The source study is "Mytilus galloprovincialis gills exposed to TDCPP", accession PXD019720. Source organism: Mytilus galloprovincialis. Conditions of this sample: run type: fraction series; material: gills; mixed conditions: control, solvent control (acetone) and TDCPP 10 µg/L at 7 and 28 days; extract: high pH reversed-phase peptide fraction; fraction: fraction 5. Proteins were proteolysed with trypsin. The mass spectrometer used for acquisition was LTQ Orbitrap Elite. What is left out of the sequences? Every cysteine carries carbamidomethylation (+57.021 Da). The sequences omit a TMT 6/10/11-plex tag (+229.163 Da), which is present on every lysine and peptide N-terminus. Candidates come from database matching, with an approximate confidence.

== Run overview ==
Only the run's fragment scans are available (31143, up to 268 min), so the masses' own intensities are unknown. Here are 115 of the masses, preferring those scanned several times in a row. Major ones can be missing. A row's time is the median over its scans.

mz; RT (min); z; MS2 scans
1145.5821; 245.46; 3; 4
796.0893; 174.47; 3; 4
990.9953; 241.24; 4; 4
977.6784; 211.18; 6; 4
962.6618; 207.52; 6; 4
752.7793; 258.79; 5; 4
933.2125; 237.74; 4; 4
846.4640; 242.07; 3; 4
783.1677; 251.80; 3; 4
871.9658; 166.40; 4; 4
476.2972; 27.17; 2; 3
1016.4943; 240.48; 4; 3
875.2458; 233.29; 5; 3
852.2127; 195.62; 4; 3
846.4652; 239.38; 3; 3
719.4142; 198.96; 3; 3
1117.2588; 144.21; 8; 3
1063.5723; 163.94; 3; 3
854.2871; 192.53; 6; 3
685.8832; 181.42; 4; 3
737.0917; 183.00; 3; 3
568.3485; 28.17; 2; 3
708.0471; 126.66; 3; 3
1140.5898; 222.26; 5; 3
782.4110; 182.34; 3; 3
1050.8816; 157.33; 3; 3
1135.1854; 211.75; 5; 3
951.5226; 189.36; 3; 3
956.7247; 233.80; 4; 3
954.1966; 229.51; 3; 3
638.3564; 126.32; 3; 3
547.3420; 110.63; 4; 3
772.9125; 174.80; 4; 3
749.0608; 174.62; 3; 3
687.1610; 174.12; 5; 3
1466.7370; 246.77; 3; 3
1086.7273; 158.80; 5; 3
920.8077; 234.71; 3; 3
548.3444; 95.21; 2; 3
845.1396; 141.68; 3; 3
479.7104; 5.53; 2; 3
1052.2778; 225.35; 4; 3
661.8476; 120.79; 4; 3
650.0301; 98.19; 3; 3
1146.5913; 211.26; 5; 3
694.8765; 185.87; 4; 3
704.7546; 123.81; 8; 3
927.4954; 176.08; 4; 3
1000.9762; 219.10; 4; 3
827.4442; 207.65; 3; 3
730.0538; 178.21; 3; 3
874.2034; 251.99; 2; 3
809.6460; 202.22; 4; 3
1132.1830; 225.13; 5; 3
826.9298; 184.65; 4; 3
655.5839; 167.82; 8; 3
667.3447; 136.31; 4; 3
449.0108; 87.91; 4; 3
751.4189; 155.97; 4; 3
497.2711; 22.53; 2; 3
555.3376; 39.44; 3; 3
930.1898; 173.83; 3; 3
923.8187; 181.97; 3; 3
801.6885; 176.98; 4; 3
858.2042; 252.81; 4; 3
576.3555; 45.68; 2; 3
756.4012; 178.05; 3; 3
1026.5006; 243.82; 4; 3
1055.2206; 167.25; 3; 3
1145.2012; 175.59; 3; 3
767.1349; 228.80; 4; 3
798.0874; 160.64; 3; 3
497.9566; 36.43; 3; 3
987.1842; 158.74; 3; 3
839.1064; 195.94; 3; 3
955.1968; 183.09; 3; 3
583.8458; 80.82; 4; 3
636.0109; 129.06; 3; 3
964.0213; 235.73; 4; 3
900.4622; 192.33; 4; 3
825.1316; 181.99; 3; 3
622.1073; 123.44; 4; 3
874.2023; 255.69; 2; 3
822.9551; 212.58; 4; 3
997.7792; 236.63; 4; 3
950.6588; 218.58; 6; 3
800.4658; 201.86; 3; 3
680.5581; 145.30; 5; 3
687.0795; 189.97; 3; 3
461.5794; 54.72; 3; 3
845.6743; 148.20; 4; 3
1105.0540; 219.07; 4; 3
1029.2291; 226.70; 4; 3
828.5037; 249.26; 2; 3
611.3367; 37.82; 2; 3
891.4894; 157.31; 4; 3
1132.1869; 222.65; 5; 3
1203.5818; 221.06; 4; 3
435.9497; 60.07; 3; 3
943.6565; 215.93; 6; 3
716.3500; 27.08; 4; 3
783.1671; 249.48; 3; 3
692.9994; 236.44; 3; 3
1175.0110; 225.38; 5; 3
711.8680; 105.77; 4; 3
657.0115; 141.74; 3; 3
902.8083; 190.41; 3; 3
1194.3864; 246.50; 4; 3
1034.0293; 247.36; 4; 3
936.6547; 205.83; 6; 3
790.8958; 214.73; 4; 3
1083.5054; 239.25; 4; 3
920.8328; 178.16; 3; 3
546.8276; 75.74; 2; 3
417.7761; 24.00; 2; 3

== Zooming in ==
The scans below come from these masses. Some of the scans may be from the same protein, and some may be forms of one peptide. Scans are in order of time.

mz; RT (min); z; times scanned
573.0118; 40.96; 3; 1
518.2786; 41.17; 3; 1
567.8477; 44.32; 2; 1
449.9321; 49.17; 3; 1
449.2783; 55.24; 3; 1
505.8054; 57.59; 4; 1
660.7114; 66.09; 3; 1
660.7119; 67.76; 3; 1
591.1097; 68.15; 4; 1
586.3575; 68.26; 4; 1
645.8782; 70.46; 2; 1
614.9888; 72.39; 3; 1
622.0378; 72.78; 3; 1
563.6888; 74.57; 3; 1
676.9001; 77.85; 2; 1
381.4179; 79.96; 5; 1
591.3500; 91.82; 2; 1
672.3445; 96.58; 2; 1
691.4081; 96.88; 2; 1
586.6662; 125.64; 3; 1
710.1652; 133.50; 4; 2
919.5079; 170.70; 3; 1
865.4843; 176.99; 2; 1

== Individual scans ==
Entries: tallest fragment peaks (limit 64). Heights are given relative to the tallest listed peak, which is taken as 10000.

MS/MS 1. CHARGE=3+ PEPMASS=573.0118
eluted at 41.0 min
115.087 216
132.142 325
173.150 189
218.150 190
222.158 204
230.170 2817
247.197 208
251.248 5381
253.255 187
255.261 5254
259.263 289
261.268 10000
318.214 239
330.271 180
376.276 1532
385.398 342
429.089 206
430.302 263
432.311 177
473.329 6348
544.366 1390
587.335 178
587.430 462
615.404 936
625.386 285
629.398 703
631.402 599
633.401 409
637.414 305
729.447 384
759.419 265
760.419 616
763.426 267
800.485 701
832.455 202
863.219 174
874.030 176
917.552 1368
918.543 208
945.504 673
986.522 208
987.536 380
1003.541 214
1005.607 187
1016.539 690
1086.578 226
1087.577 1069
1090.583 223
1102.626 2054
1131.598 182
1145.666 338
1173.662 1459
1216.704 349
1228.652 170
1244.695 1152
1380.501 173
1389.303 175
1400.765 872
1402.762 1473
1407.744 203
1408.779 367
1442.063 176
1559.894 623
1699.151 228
Candidate: KQSDANAAPK
Certainty: 0.99
Source protein: T-complex protein 1 subunit gamma (MGAL_10B045518, A0A8B6E7D7)
Peaks accounted for:
  376.28 y1
  473.33 y2
  544.37 y3
  615.40 y4
  729.45 y5
  800.49 y6
  587.43 b1
  917.55 b4
  1102.63 b6
  1173.66 b7
  587.34 b7^2+
  1244.70 b8
  1145.67 a7
  1216.70 a8
  230.17 whole tag

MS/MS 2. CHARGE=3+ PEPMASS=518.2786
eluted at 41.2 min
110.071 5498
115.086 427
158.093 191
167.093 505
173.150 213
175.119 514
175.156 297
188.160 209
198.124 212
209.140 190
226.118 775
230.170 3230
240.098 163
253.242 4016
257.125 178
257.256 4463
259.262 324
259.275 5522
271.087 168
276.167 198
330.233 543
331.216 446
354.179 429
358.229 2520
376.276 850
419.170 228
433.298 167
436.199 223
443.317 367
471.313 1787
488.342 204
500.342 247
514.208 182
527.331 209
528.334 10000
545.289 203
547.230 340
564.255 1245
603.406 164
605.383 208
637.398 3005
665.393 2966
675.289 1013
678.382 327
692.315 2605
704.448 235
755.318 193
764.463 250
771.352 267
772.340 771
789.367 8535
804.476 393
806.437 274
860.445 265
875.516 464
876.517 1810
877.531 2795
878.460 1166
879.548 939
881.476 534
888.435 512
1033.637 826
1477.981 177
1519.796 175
Candidate: QLGHVPQQCTR
Certainty: 0.99
Source protein: Microtubule-associated protein 1 (MGAL_10B001951, A0A8B6FCP0)
Peaks accounted for:
  175.12 y1
  276.17 y2
  436.20 y3
  564.26 y4
  692.32 y5
  789.37 y6
  888.44 y7
  358.23 b1
  471.31 b2
  528.33 b3
  665.39 b4
  764.46 b5
  158.09 y1-17
  419.17 y3-17
  547.23 y4-17
  675.29 y5-17
  771.35 y6-18
  772.34 y6-17
  330.23 a1
  443.32 a2
  500.34 a3
  637.40 a4
  198.12 internal-PQ-28
  226.12 internal-PQ
  257.13 internal-QQ
  354.18 internal-PQQ
  514.21 internal-PQQC
  110.07 Imm-H
  230.17 whole tag

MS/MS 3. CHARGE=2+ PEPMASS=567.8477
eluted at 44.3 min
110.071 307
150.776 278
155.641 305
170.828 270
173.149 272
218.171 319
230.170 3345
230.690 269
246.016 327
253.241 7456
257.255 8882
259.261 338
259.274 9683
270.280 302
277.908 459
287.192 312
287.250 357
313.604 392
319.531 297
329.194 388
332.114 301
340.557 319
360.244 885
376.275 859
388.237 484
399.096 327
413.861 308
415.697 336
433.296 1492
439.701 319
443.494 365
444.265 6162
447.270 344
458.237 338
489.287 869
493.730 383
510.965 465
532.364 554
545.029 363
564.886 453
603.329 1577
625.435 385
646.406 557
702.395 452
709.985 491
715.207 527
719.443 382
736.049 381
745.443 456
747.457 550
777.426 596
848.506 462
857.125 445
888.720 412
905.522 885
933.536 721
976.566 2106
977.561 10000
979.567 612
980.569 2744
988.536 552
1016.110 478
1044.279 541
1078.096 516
Candidate: GTTNVGK
Certainty: 0.90
Source protein: DNA polymerase delta subunit 2 (MGAL_10B021294, A0A8B6C0H5)
Peaks accounted for:
  376.28 y1
  433.30 y2
  532.36 y3
  646.41 y4
  747.46 y5
  848.51 y6
  287.19 b1
  388.24 b2
  489.29 b3
  603.33 b4
  702.40 b5
  360.24 a2
  230.17 whole tag

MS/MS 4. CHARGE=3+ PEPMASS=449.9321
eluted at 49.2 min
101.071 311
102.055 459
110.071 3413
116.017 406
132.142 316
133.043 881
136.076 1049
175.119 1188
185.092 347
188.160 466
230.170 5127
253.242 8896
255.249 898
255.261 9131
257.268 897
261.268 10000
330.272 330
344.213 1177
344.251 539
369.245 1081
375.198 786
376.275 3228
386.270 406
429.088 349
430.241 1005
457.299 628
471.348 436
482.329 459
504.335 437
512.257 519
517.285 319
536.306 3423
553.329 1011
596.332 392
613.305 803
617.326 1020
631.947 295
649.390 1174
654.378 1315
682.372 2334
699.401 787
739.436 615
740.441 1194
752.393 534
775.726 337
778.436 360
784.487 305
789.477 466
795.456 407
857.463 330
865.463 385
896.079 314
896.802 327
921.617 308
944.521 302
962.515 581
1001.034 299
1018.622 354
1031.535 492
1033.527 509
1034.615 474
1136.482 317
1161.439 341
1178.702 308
Candidate: RPSELCK
Certainty: 0.98
Source protein: Calpain catalytic domain-containing protein (MGAL_10B081307, A0A8B6CDB4)
Peaks accounted for:
  376.28 y1
  536.31 y2
  649.39 y3
  778.44 y4
  865.46 y5
  962.52 y6
  386.27 b1
  699.40 b4
  553.33 b3-17
  682.37 b4-17
  795.46 b5-17
  102.06 Imm-E
  133.04 Imm-C(cam)
  230.17 whole tag

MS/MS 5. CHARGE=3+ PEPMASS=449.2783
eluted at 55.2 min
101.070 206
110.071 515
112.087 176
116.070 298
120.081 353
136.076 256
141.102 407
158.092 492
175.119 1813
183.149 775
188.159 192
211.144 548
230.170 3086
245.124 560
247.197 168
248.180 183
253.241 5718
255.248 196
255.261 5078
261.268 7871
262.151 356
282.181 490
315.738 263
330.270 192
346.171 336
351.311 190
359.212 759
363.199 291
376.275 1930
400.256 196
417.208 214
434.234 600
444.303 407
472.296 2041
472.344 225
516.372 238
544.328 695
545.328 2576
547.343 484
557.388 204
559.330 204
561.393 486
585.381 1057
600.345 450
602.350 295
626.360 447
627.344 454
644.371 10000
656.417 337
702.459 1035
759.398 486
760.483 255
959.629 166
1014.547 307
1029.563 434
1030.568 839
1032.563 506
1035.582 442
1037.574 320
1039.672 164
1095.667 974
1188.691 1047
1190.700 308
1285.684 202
Candidate: KDPLATSR
Certainty: 0.99
Source protein: Microtubule-associated protein 1 (MGAL_10B001951, A0A8B6FCP0)
Peaks accounted for:
  175.12 y1
  262.15 y2
  363.20 y3
  434.23 y4
  644.37 y6
  759.40 y7
  702.46 b2
  400.26 b3^2+
  158.09 y1-17
  245.12 y2-17
  346.17 y3-17
  417.21 y4-17
  626.36 y6-18
  627.34 y6-17
  282.18 internal-PLA
  112.09 Imm-R-17
  230.17 whole tag

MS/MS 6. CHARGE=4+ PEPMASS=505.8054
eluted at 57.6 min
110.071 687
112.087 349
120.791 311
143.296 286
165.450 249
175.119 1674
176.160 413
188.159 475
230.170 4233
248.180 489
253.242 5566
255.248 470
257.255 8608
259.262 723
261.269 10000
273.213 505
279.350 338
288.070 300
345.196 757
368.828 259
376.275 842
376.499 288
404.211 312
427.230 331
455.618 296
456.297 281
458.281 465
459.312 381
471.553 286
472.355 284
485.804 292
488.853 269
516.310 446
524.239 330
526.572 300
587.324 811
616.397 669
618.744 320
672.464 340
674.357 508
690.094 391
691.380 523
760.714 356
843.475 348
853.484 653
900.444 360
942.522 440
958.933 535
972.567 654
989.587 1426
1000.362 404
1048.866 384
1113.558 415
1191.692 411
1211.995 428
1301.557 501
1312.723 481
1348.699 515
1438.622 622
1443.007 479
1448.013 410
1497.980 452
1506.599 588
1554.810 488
Candidate: DLESKPTSATKR
Certainty: 0.85
Also possible: anything else, probability 0.15
Source protein: Microtubule-associated protein 1 (MGAL_10B001951, A0A8B6FCP0)
Peaks accounted for:
  175.12 y1
  989.59 y7
  345.20 b1
  458.28 b2
  587.32 b3
  674.36 b4
  516.31 b5^2+
  616.40 y3-17
  972.57 y7-17
  112.09 Imm-R-17
  230.17 whole tag

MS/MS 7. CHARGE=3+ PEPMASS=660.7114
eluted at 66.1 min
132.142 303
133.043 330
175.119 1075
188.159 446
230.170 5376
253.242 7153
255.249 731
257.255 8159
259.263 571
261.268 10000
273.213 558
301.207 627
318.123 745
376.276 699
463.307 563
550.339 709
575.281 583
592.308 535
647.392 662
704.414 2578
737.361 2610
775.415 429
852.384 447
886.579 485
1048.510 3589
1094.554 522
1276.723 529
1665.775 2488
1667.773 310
Candidate: AKLDTSSN[+0.9840]GPSSK
Certainty: 0.90
Source protein: Microtubule-associated protein 1 (MGAL_10B001951, A0A8B6FCP0)
Peaks accounted for:
  376.28 y1
  463.31 y2
  550.34 y3
  647.39 y4
  704.41 y5
  1094.55 y9
  301.21 b1
  886.58 b4
  1276.72 b8
  273.21 a1
  230.17 whole tag

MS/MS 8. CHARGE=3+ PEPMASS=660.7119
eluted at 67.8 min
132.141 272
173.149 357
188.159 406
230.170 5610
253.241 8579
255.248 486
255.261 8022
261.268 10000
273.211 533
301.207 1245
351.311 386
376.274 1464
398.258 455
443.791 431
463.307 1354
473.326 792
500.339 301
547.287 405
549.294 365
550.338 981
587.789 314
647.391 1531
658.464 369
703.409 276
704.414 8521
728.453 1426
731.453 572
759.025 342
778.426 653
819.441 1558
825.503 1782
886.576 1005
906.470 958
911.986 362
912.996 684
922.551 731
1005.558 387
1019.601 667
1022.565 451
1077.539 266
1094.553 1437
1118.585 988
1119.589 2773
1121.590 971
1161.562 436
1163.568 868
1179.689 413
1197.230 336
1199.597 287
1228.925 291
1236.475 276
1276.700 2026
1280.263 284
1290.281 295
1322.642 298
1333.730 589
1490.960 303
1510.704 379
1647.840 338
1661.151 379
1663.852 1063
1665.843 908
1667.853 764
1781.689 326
The same precursor as scan 7, but 2 min later. The peaks in common include that scan's b4, b8, y1, y2, y3, y4, y5 and y9.
Candidate: AKLDTSSN[+0.9840]GPSSK
Certainty: 0.99
Source protein: Microtubule-associated protein 1 (MGAL_10B001951, A0A8B6FCP0)
Peaks accounted for:
  376.27 y1
  463.31 y2
  550.34 y3
  647.39 y4
  704.41 y5
  819.44 y6
  906.47 y7
  1094.55 y9
  301.21 b1
  658.46 b2
  886.58 b4
  443.79 b4^2+
  1276.70 b8
  1333.73 b9
  273.21 a1
  230.17 whole tag

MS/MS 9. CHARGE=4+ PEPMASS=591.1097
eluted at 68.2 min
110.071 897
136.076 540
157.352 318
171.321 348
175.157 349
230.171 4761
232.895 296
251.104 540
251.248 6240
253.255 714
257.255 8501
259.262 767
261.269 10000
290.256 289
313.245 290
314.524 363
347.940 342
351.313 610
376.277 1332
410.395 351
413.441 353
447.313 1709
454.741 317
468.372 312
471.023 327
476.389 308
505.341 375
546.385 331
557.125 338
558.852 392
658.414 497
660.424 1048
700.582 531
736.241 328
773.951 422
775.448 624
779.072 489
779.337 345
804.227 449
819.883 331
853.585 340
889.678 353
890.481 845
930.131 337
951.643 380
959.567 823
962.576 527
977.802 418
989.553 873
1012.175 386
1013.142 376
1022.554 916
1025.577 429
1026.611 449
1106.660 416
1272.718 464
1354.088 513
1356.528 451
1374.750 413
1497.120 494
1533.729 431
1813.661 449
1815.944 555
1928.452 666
Candidate: KTEPTKVDDNVAK
Certainty: 0.90
Source protein: Anamorsin homolog (MGAL_10B068608, A0A8B6D0Q2)
Peaks accounted for:
  376.28 y1
  447.31 y2
  546.39 y3
  660.42 y4
  775.45 y5
  890.48 y6
  989.55 y7
  230.17 whole tag

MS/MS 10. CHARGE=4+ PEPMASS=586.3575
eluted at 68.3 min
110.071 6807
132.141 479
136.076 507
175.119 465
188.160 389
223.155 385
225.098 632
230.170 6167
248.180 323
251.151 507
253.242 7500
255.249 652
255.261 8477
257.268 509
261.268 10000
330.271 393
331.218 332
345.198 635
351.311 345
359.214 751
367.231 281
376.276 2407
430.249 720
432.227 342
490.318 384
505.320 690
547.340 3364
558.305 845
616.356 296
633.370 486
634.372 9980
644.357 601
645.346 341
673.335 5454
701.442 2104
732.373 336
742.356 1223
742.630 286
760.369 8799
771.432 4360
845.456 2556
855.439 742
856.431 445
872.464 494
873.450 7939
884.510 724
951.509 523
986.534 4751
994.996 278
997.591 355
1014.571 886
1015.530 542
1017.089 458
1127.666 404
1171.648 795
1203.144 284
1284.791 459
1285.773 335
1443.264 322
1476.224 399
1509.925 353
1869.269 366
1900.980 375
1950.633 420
Candidate: DSPTKAPEKPVEK
Certainty: 0.75
Also possible: anything else, probability 0.25
Source protein: Microtubule-associated protein 1 (MGAL_10B001951, A0A8B6FCP0), if the peptide is right
Peaks accounted for:
  376.28 y1
  505.32 y2
  701.44 y4
  1284.79 y7
  345.20 b1
  432.23 b2
  230.17 whole tag

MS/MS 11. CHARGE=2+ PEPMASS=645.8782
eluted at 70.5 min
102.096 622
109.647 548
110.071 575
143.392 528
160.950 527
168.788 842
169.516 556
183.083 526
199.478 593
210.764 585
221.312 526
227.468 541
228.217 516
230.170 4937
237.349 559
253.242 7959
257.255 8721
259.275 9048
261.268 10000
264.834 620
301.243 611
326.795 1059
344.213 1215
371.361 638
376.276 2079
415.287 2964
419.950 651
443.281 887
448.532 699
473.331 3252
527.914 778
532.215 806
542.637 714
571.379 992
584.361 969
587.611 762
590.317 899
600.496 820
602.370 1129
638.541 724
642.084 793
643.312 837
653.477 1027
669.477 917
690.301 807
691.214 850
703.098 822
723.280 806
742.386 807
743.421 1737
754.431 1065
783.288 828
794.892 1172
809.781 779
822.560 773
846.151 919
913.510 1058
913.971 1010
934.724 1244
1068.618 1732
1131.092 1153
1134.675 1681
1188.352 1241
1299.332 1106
Candidate: NVM[+15.9949]VEPK
Certainty: 0.90
Source protein: T-complex protein 1 subunit gamma (MGAL_10B045518, A0A8B6E7D7)
Peaks accounted for:
  376.28 y1
  473.33 y2
  602.37 y3
  344.21 b1
  443.28 b2
  590.32 b3
  584.36 y3-18
  754.43 b5-64
  415.29 a2
  230.17 whole tag

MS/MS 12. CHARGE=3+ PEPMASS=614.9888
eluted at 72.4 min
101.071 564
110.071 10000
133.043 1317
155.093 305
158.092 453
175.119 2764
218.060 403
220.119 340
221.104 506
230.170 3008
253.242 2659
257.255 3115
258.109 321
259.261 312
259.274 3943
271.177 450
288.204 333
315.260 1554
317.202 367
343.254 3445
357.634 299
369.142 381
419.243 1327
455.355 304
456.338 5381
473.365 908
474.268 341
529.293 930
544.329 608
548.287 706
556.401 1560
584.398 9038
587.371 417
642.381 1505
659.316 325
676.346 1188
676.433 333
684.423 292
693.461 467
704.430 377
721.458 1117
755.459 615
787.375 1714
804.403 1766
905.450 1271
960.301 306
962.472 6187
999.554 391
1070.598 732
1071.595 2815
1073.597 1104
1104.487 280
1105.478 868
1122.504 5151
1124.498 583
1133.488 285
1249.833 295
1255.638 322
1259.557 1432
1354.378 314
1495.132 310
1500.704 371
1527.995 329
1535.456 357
Candidate: IIQHCGTQQEMLR
Certainty: 0.99
Source protein: dynamin GTPase (MGAL_10B014411, A0A8B6E6Z9)
Peaks accounted for:
  175.12 y1
  288.20 y2
  419.24 y3
  548.29 y4
  676.35 y5
  804.40 y6
  905.45 y7
  962.47 y8
  1122.50 y9
  1259.56 y10
  1500.70 y12
  343.25 b1
  456.34 b2
  584.40 b3
  721.46 b4
  158.09 y1-17
  271.18 y2-17
  659.32 y5-17
  787.38 y6-17
  1104.49 y9-18
  1105.48 y9-17
  704.43 b4-17
  315.26 a1
  556.40 a3
  693.46 a4
  218.06 internal-CG
  258.11 internal-QE
  101.07 Imm-Q
  110.07 Imm-H
  133.04 Imm-C(cam)
  230.17 whole tag

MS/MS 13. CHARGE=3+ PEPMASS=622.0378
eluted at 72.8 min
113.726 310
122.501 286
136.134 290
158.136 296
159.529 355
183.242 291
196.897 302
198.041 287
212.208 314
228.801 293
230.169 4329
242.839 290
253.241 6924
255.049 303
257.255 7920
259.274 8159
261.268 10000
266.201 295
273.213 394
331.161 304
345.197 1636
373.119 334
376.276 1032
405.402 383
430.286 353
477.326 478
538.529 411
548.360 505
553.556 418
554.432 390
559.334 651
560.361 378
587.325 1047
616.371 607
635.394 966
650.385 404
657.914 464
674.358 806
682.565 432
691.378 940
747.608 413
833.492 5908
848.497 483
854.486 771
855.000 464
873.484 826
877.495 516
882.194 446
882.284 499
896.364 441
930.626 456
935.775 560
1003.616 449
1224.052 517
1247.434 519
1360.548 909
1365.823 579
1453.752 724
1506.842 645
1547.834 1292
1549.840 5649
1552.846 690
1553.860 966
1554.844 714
Relative to scan 6, the neutral mass is about 156.10 Da lighter. Recurring here: scan 6's b1, b3 and b4. Moved by the same mass: that scan's y7 to 833.49 (y6 here).
Candidate: DLESKPTSATK
Certainty: 0.99
Source protein: Microtubule-associated protein 1 (MGAL_10B001951, A0A8B6FCP0)
Peaks accounted for:
  376.28 y1
  477.33 y2
  548.36 y3
  635.39 y4
  833.49 y6
  345.20 b1
  587.33 b3
  674.36 b4
  430.29 a2
  559.33 a3
  230.17 whole tag

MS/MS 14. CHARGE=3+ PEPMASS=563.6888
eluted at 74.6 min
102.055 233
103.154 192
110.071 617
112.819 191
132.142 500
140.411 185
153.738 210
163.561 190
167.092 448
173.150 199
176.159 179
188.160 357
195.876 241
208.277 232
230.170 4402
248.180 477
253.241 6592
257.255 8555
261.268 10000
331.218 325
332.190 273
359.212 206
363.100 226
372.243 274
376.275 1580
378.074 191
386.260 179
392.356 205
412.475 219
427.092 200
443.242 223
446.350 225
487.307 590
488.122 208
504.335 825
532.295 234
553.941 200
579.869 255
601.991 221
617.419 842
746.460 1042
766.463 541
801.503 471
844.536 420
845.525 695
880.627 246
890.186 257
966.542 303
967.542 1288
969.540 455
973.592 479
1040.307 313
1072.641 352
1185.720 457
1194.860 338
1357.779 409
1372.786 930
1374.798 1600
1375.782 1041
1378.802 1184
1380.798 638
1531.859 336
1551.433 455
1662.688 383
Candidate: EKQVELQK
Certainty: 0.90
Source protein: V-type H+-transporting ATPase subunit E (MGAL_10B062376, A0A8B6C2G0)
Peaks accounted for:
  376.28 y1
  504.34 y2
  617.42 y3
  746.46 y4
  845.53 y5
  973.59 y6
  359.21 b1
  844.54 b3
  1072.64 b5
  1185.72 b6
  331.22 a1
  102.06 Imm-E
  230.17 whole tag

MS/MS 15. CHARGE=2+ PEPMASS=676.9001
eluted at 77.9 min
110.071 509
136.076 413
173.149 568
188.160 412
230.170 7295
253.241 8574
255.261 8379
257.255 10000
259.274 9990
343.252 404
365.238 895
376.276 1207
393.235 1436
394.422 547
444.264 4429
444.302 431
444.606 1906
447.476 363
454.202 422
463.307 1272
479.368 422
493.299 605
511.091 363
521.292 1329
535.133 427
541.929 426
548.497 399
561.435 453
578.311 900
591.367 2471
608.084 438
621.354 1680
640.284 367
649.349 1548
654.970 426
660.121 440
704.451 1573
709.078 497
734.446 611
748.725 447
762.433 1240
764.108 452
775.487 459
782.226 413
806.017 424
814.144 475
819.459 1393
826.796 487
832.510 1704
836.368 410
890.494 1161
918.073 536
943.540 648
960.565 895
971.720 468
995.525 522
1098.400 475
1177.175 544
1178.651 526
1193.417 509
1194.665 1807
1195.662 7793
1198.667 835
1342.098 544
Candidate: YQGAIGASK
Certainty: 0.99
Source protein: Calpain catalytic domain-containing protein (MGAL_10B081307, A0A8B6CDB4)
Peaks accounted for:
  376.28 y1
  463.31 y2
  591.37 y4
  704.45 y5
  775.49 y6
  832.51 y7
  960.57 y8
  393.24 b1
  521.29 b2
  578.31 b3
  649.35 b4
  762.43 b5
  819.46 b6
  890.49 b7
  943.54 y8-17
  365.24 a1
  493.30 a2
  621.35 a4
  136.08 Imm-Y
  230.17 whole tag

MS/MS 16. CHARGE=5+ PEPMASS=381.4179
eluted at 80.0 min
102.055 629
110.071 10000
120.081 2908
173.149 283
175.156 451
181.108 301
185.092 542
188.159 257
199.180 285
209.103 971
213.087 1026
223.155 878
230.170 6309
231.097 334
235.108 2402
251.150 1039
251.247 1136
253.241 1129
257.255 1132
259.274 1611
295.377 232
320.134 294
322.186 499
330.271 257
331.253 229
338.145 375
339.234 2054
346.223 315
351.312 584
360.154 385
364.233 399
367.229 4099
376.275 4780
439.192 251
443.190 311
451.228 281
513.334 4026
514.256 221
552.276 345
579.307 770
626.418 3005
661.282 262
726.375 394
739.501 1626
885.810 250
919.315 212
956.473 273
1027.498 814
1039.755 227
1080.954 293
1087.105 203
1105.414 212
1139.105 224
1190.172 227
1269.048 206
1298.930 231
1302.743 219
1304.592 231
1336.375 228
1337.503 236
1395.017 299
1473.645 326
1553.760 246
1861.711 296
Candidate: HPDFTEAHLIHK
Certainty: 0.99
Source protein: dynamin GTPase (MGAL_10B014411, A0A8B6E6Z9)
Peaks accounted for:
  376.28 y1
  513.33 y2
  626.42 y3
  739.50 y4
  367.23 b1
  579.31 b3
  726.38 b4
  956.47 b6
  1027.50 b7
  514.26 b7^2+
  339.23 a1
  181.11 internal-AH-28
  185.09 internal-PD-28
  209.10 internal-AH
  213.09 internal-PD
  223.16 internal-HL-28
  231.10 internal-TE
  251.15 internal-HL
  320.13 internal-EAH-18
  322.19 internal-AHL
  338.15 internal-EAH
  360.15 internal-PDF
  364.23 internal-HLI
  439.19 internal-TEAH
  451.23 internal-EAHL
  661.28 internal-PDFTEA
  102.06 Imm-E
  110.07 Imm-H
  120.08 Imm-F
  230.17 whole tag

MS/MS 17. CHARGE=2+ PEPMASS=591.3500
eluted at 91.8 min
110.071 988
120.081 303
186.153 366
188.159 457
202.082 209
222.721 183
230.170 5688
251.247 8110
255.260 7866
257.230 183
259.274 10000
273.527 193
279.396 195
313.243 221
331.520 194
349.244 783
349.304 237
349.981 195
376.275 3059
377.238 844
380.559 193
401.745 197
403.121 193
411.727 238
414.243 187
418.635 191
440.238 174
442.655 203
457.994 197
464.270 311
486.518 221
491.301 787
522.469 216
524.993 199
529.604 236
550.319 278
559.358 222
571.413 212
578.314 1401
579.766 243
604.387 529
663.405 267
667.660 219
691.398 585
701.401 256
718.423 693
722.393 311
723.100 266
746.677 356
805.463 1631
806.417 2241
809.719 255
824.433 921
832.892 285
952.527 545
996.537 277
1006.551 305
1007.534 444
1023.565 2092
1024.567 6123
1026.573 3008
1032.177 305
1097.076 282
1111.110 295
Candidate: not identified

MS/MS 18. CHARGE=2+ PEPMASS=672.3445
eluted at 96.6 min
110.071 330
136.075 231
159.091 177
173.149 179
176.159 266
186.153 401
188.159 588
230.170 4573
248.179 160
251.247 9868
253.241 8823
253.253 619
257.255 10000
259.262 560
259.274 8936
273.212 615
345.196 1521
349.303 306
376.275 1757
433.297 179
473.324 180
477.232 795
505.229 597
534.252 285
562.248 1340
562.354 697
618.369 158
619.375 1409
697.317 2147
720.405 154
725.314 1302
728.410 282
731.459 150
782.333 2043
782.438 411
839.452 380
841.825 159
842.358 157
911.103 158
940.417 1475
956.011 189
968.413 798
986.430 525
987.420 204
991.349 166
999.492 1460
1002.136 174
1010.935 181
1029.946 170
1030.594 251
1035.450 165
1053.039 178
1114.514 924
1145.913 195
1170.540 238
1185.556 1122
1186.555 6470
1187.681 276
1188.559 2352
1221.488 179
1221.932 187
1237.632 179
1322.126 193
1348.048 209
Candidate: DCGYGWK
Certainty: 0.99
Source protein: C-type lectin superfamily 17 member A (MGAL_10B059487, A0A8B6EA68)
Peaks accounted for:
  376.28 y1
  562.35 y2
  619.38 y3
  782.44 y4
  839.45 y5
  999.49 y6
  345.20 b1
  505.23 b2
  562.25 b3
  725.31 b4
  782.33 b5
  968.41 b6
  477.23 a2
  534.25 a3
  697.32 a4
  940.42 a6
  136.08 Imm-Y
  159.09 Imm-W
  230.17 whole tag

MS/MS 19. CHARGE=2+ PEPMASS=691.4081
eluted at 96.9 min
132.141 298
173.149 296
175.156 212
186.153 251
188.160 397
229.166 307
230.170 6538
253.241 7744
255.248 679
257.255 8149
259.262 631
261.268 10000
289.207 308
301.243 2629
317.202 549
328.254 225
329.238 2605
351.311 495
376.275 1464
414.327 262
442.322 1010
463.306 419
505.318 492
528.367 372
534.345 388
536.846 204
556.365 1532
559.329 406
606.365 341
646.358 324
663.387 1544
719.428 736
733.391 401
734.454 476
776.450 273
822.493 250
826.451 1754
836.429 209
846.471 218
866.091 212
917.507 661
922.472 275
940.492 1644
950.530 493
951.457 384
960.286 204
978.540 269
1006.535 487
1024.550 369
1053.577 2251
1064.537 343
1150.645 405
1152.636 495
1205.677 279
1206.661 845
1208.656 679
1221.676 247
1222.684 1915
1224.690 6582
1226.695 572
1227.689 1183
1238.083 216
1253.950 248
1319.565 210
Candidate: VLNYGTEK
Certainty: 0.99
Source protein: Microtubule-associated protein 1 (MGAL_10B001951, A0A8B6FCP0)
Peaks accounted for:
  376.28 y1
  505.32 y2
  606.37 y3
  663.39 y4
  826.45 y5
  940.49 y6
  1053.58 y7
  329.24 b1
  442.32 b2
  556.37 b3
  719.43 b4
  776.45 b5
  1006.54 b7
  646.36 y4-17
  301.24 a1
  414.33 a2
  528.37 a3
  978.54 a7
  230.17 whole tag

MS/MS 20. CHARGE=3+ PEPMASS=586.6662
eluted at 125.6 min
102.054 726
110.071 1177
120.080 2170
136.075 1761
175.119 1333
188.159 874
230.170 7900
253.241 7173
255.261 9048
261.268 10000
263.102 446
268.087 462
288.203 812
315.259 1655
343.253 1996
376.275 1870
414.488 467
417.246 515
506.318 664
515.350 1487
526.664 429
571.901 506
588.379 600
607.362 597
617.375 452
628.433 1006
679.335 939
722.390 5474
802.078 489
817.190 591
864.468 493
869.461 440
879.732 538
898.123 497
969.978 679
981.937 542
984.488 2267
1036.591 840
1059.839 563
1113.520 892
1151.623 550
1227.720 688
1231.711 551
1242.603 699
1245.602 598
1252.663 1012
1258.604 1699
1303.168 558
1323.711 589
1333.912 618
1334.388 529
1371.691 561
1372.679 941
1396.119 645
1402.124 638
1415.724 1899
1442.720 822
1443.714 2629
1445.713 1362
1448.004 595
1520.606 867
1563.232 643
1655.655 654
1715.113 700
Candidate: IYTDFDEIRK
Certainty: 0.99
Source protein: dynamin GTPase (MGAL_10B014411, A0A8B6E6Z9)
Peaks accounted for:
  376.28 y1
  1036.59 y6
  1151.62 y7
  1252.66 y8
  1415.72 y9
  343.25 b1
  506.32 b2
  607.36 b3
  722.39 b4
  869.46 b5
  984.49 b6
  1113.52 b7
  515.35 y2-17
  628.43 y3-17
  315.26 a1
  102.05 Imm-E
  120.08 Imm-F
  136.08 Imm-Y
  230.17 whole tag

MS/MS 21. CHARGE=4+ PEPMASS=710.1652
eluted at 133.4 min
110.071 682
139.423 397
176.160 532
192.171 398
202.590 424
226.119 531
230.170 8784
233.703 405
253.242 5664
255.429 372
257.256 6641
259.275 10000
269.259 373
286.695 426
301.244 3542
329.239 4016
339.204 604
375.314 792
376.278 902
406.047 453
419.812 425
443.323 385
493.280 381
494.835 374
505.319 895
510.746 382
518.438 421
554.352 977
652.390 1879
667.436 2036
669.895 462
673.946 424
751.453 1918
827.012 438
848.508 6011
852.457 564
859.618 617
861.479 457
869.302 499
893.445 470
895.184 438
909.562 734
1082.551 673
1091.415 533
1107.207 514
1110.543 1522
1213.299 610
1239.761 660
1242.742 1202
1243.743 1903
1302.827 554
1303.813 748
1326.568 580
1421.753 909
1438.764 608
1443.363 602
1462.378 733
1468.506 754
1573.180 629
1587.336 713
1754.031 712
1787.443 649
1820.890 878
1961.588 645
Candidate: VPQLIERDEEPPKPVFEK
Certainty: 0.99
Source protein: Ciliogenesis-associated TTC17-interacting protein (MGAL_10B050850, A0A8B6ELN6)
Peaks accounted for:
  376.28 y1
  505.32 y2
  652.39 y3
  751.45 y4
  848.51 y5
  1302.83 y7
  329.24 b1
  554.35 b3
  667.44 b4
  909.56 b6
  1438.76 b10
  1421.75 b10-17
  301.24 a1
  339.20 internal-PQL
  230.17 whole tag

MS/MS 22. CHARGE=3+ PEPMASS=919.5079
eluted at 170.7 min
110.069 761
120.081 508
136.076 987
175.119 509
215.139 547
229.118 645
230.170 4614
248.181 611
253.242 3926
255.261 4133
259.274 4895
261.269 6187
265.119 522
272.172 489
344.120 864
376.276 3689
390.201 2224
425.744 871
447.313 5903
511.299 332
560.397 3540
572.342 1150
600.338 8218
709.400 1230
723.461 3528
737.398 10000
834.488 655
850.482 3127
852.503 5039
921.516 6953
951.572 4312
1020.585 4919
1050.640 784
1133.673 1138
Candidate: CPLHIAVLTENNDVVEYIAK
Certainty: 0.99
Source protein: Uncharacterized protein (MGAL_10B004440, A0A8B6GZH6)
Peaks accounted for:
  376.28 y1
  447.31 y2
  560.40 y3
  723.46 y4
  852.50 y5
  951.57 y6
  1050.64 y7
  390.20 b1
  600.34 b3
  737.40 b4
  850.48 b5
  425.74 b5^2+
  921.52 b6
  1020.59 b7
  1133.67 b8
  834.49 y5-18
  572.34 a3
  709.40 a4
  215.14 internal-LT
  229.12 internal-VE
  344.12 internal-NND
  136.08 Imm-Y
  230.17 whole tag

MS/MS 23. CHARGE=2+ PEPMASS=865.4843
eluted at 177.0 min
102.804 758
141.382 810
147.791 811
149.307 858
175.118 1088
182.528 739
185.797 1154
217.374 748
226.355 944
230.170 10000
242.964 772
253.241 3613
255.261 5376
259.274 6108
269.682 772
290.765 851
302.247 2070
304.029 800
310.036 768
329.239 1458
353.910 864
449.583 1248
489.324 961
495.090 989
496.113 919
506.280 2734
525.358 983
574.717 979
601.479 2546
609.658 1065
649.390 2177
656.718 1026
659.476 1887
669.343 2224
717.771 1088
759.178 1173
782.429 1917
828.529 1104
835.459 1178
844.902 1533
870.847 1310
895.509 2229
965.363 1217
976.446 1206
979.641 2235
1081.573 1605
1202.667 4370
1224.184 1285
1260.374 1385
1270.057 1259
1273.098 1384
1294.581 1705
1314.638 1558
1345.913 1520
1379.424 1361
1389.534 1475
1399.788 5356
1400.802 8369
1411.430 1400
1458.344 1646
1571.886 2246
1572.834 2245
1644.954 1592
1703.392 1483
Candidate: EFYIIADICK
Certainty: 0.55
Also possible: anything else, probability 0.45
Source protein: Ribose-5-phosphate isomerase (MGAL_10B033314, A0A8B6FAZ7), if the peptide is right
Peaks accounted for:
  649.39 y3
  835.46 y5
  506.28 b2
  669.34 b3
  782.43 b4
  895.51 b5
  1081.57 b7
  230.17 whole tag

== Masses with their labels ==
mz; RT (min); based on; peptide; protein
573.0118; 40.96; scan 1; KQSDANAAPK; T-complex protein 1 subunit gamma (A0A8B6E7D7)
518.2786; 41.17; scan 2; QLGHVPQQCTR; Microtubule-associated protein 1 (A0A8B6FCP0)
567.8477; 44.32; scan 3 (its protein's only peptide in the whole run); GTTNVGK; DNA polymerase delta subunit 2 (A0A8B6C0H5) (rests on one peptide)
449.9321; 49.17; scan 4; RPSELCK; Calpain catalytic domain-containing protein (A0A8B6CDB4)
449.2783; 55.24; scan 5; KDPLATSR; Microtubule-associated protein 1 (A0A8B6FCP0)
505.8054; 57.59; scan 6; DLESKPTSATKR; Microtubule-associated protein 1 (A0A8B6FCP0)
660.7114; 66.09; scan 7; AKLDTSSN[+0.9840]GPSSK; Microtubule-associated protein 1 (A0A8B6FCP0)
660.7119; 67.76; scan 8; AKLDTSSN[+0.9840]GPSSK; Microtubule-associated protein 1 (A0A8B6FCP0)
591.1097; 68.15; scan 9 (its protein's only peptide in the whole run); KTEPTKVDDNVAK; Anamorsin homolog (A0A8B6D0Q2) (rests on one peptide)
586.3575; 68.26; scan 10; DSPTKAPEKPVEK (uncertain); Microtubule-associated protein 1 (A0A8B6FCP0), if the peptide is right
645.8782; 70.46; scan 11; NVM[+15.9949]VEPK; T-complex protein 1 subunit gamma (A0A8B6E7D7)
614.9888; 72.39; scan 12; IIQHCGTQQEMLR; dynamin GTPase (A0A8B6E6Z9)
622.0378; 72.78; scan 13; DLESKPTSATK; Microtubule-associated protein 1 (A0A8B6FCP0)
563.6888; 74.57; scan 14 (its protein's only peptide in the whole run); EKQVELQK; V-type H+-transporting ATPase subunit E (A0A8B6C2G0) (rests on one peptide)
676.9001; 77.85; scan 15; YQGAIGASK; Calpain catalytic domain-containing protein (A0A8B6CDB4)
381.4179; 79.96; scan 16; HPDFTEAHLIHK; dynamin GTPase (A0A8B6E6Z9)
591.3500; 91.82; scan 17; unlabelled; -
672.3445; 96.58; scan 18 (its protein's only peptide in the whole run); DCGYGWK; C-type lectin superfamily 17 member A (A0A8B6EA68) (rests on one peptide)
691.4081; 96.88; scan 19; VLNYGTEK; Microtubule-associated protein 1 (A0A8B6FCP0)
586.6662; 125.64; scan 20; IYTDFDEIRK; dynamin GTPase (A0A8B6E6Z9)
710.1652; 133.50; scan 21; VPQLIERDEEPPKPVFEK; Ciliogenesis-associated TTC17-interacting protein (A0A8B6ELN6)
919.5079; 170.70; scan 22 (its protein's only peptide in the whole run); CPLHIAVLTENNDVVEYIAK; Uncharacterized protein (A0A8B6GZH6) (rests on one peptide)
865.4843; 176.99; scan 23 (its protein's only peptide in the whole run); EFYIIADICK (uncertain); Ribose-5-phosphate isomerase (A0A8B6FAZ7), if the peptide is right (rests on one peptide)

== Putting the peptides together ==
- Scans 1 and 11: 2 peptides of T-complex protein 1 subunit gamma (MGAL_10B045518, A0A8B6E7D7). These scans cover residues 390-396 and 518-527 of its 540 residues.
- Scans 2, 5, 6, 7, 8, 13 and 19: 6 peptides of Microtubule-associated protein 1 (MGAL_10B001951, A0A8B6FCP0). These scans cover residues 84-91, 363-373, 487-498, 1345-1352 and 1355-1367 of its 1529 residues. Scan 10 may belong here too.
- Scans 4 and 15: 2 peptides of Calpain catalytic domain-containing protein (MGAL_10B081307, A0A8B6CDB4). These scans cover residues 49-55 and 97-105 of its 475 residues.
- Scans 12, 16 and 20: 3 peptides of dynamin GTPase (MGAL_10B014411, A0A8B6E6Z9). These scans cover residues 102-111, 444-456 and 498-509 of its 706 residues.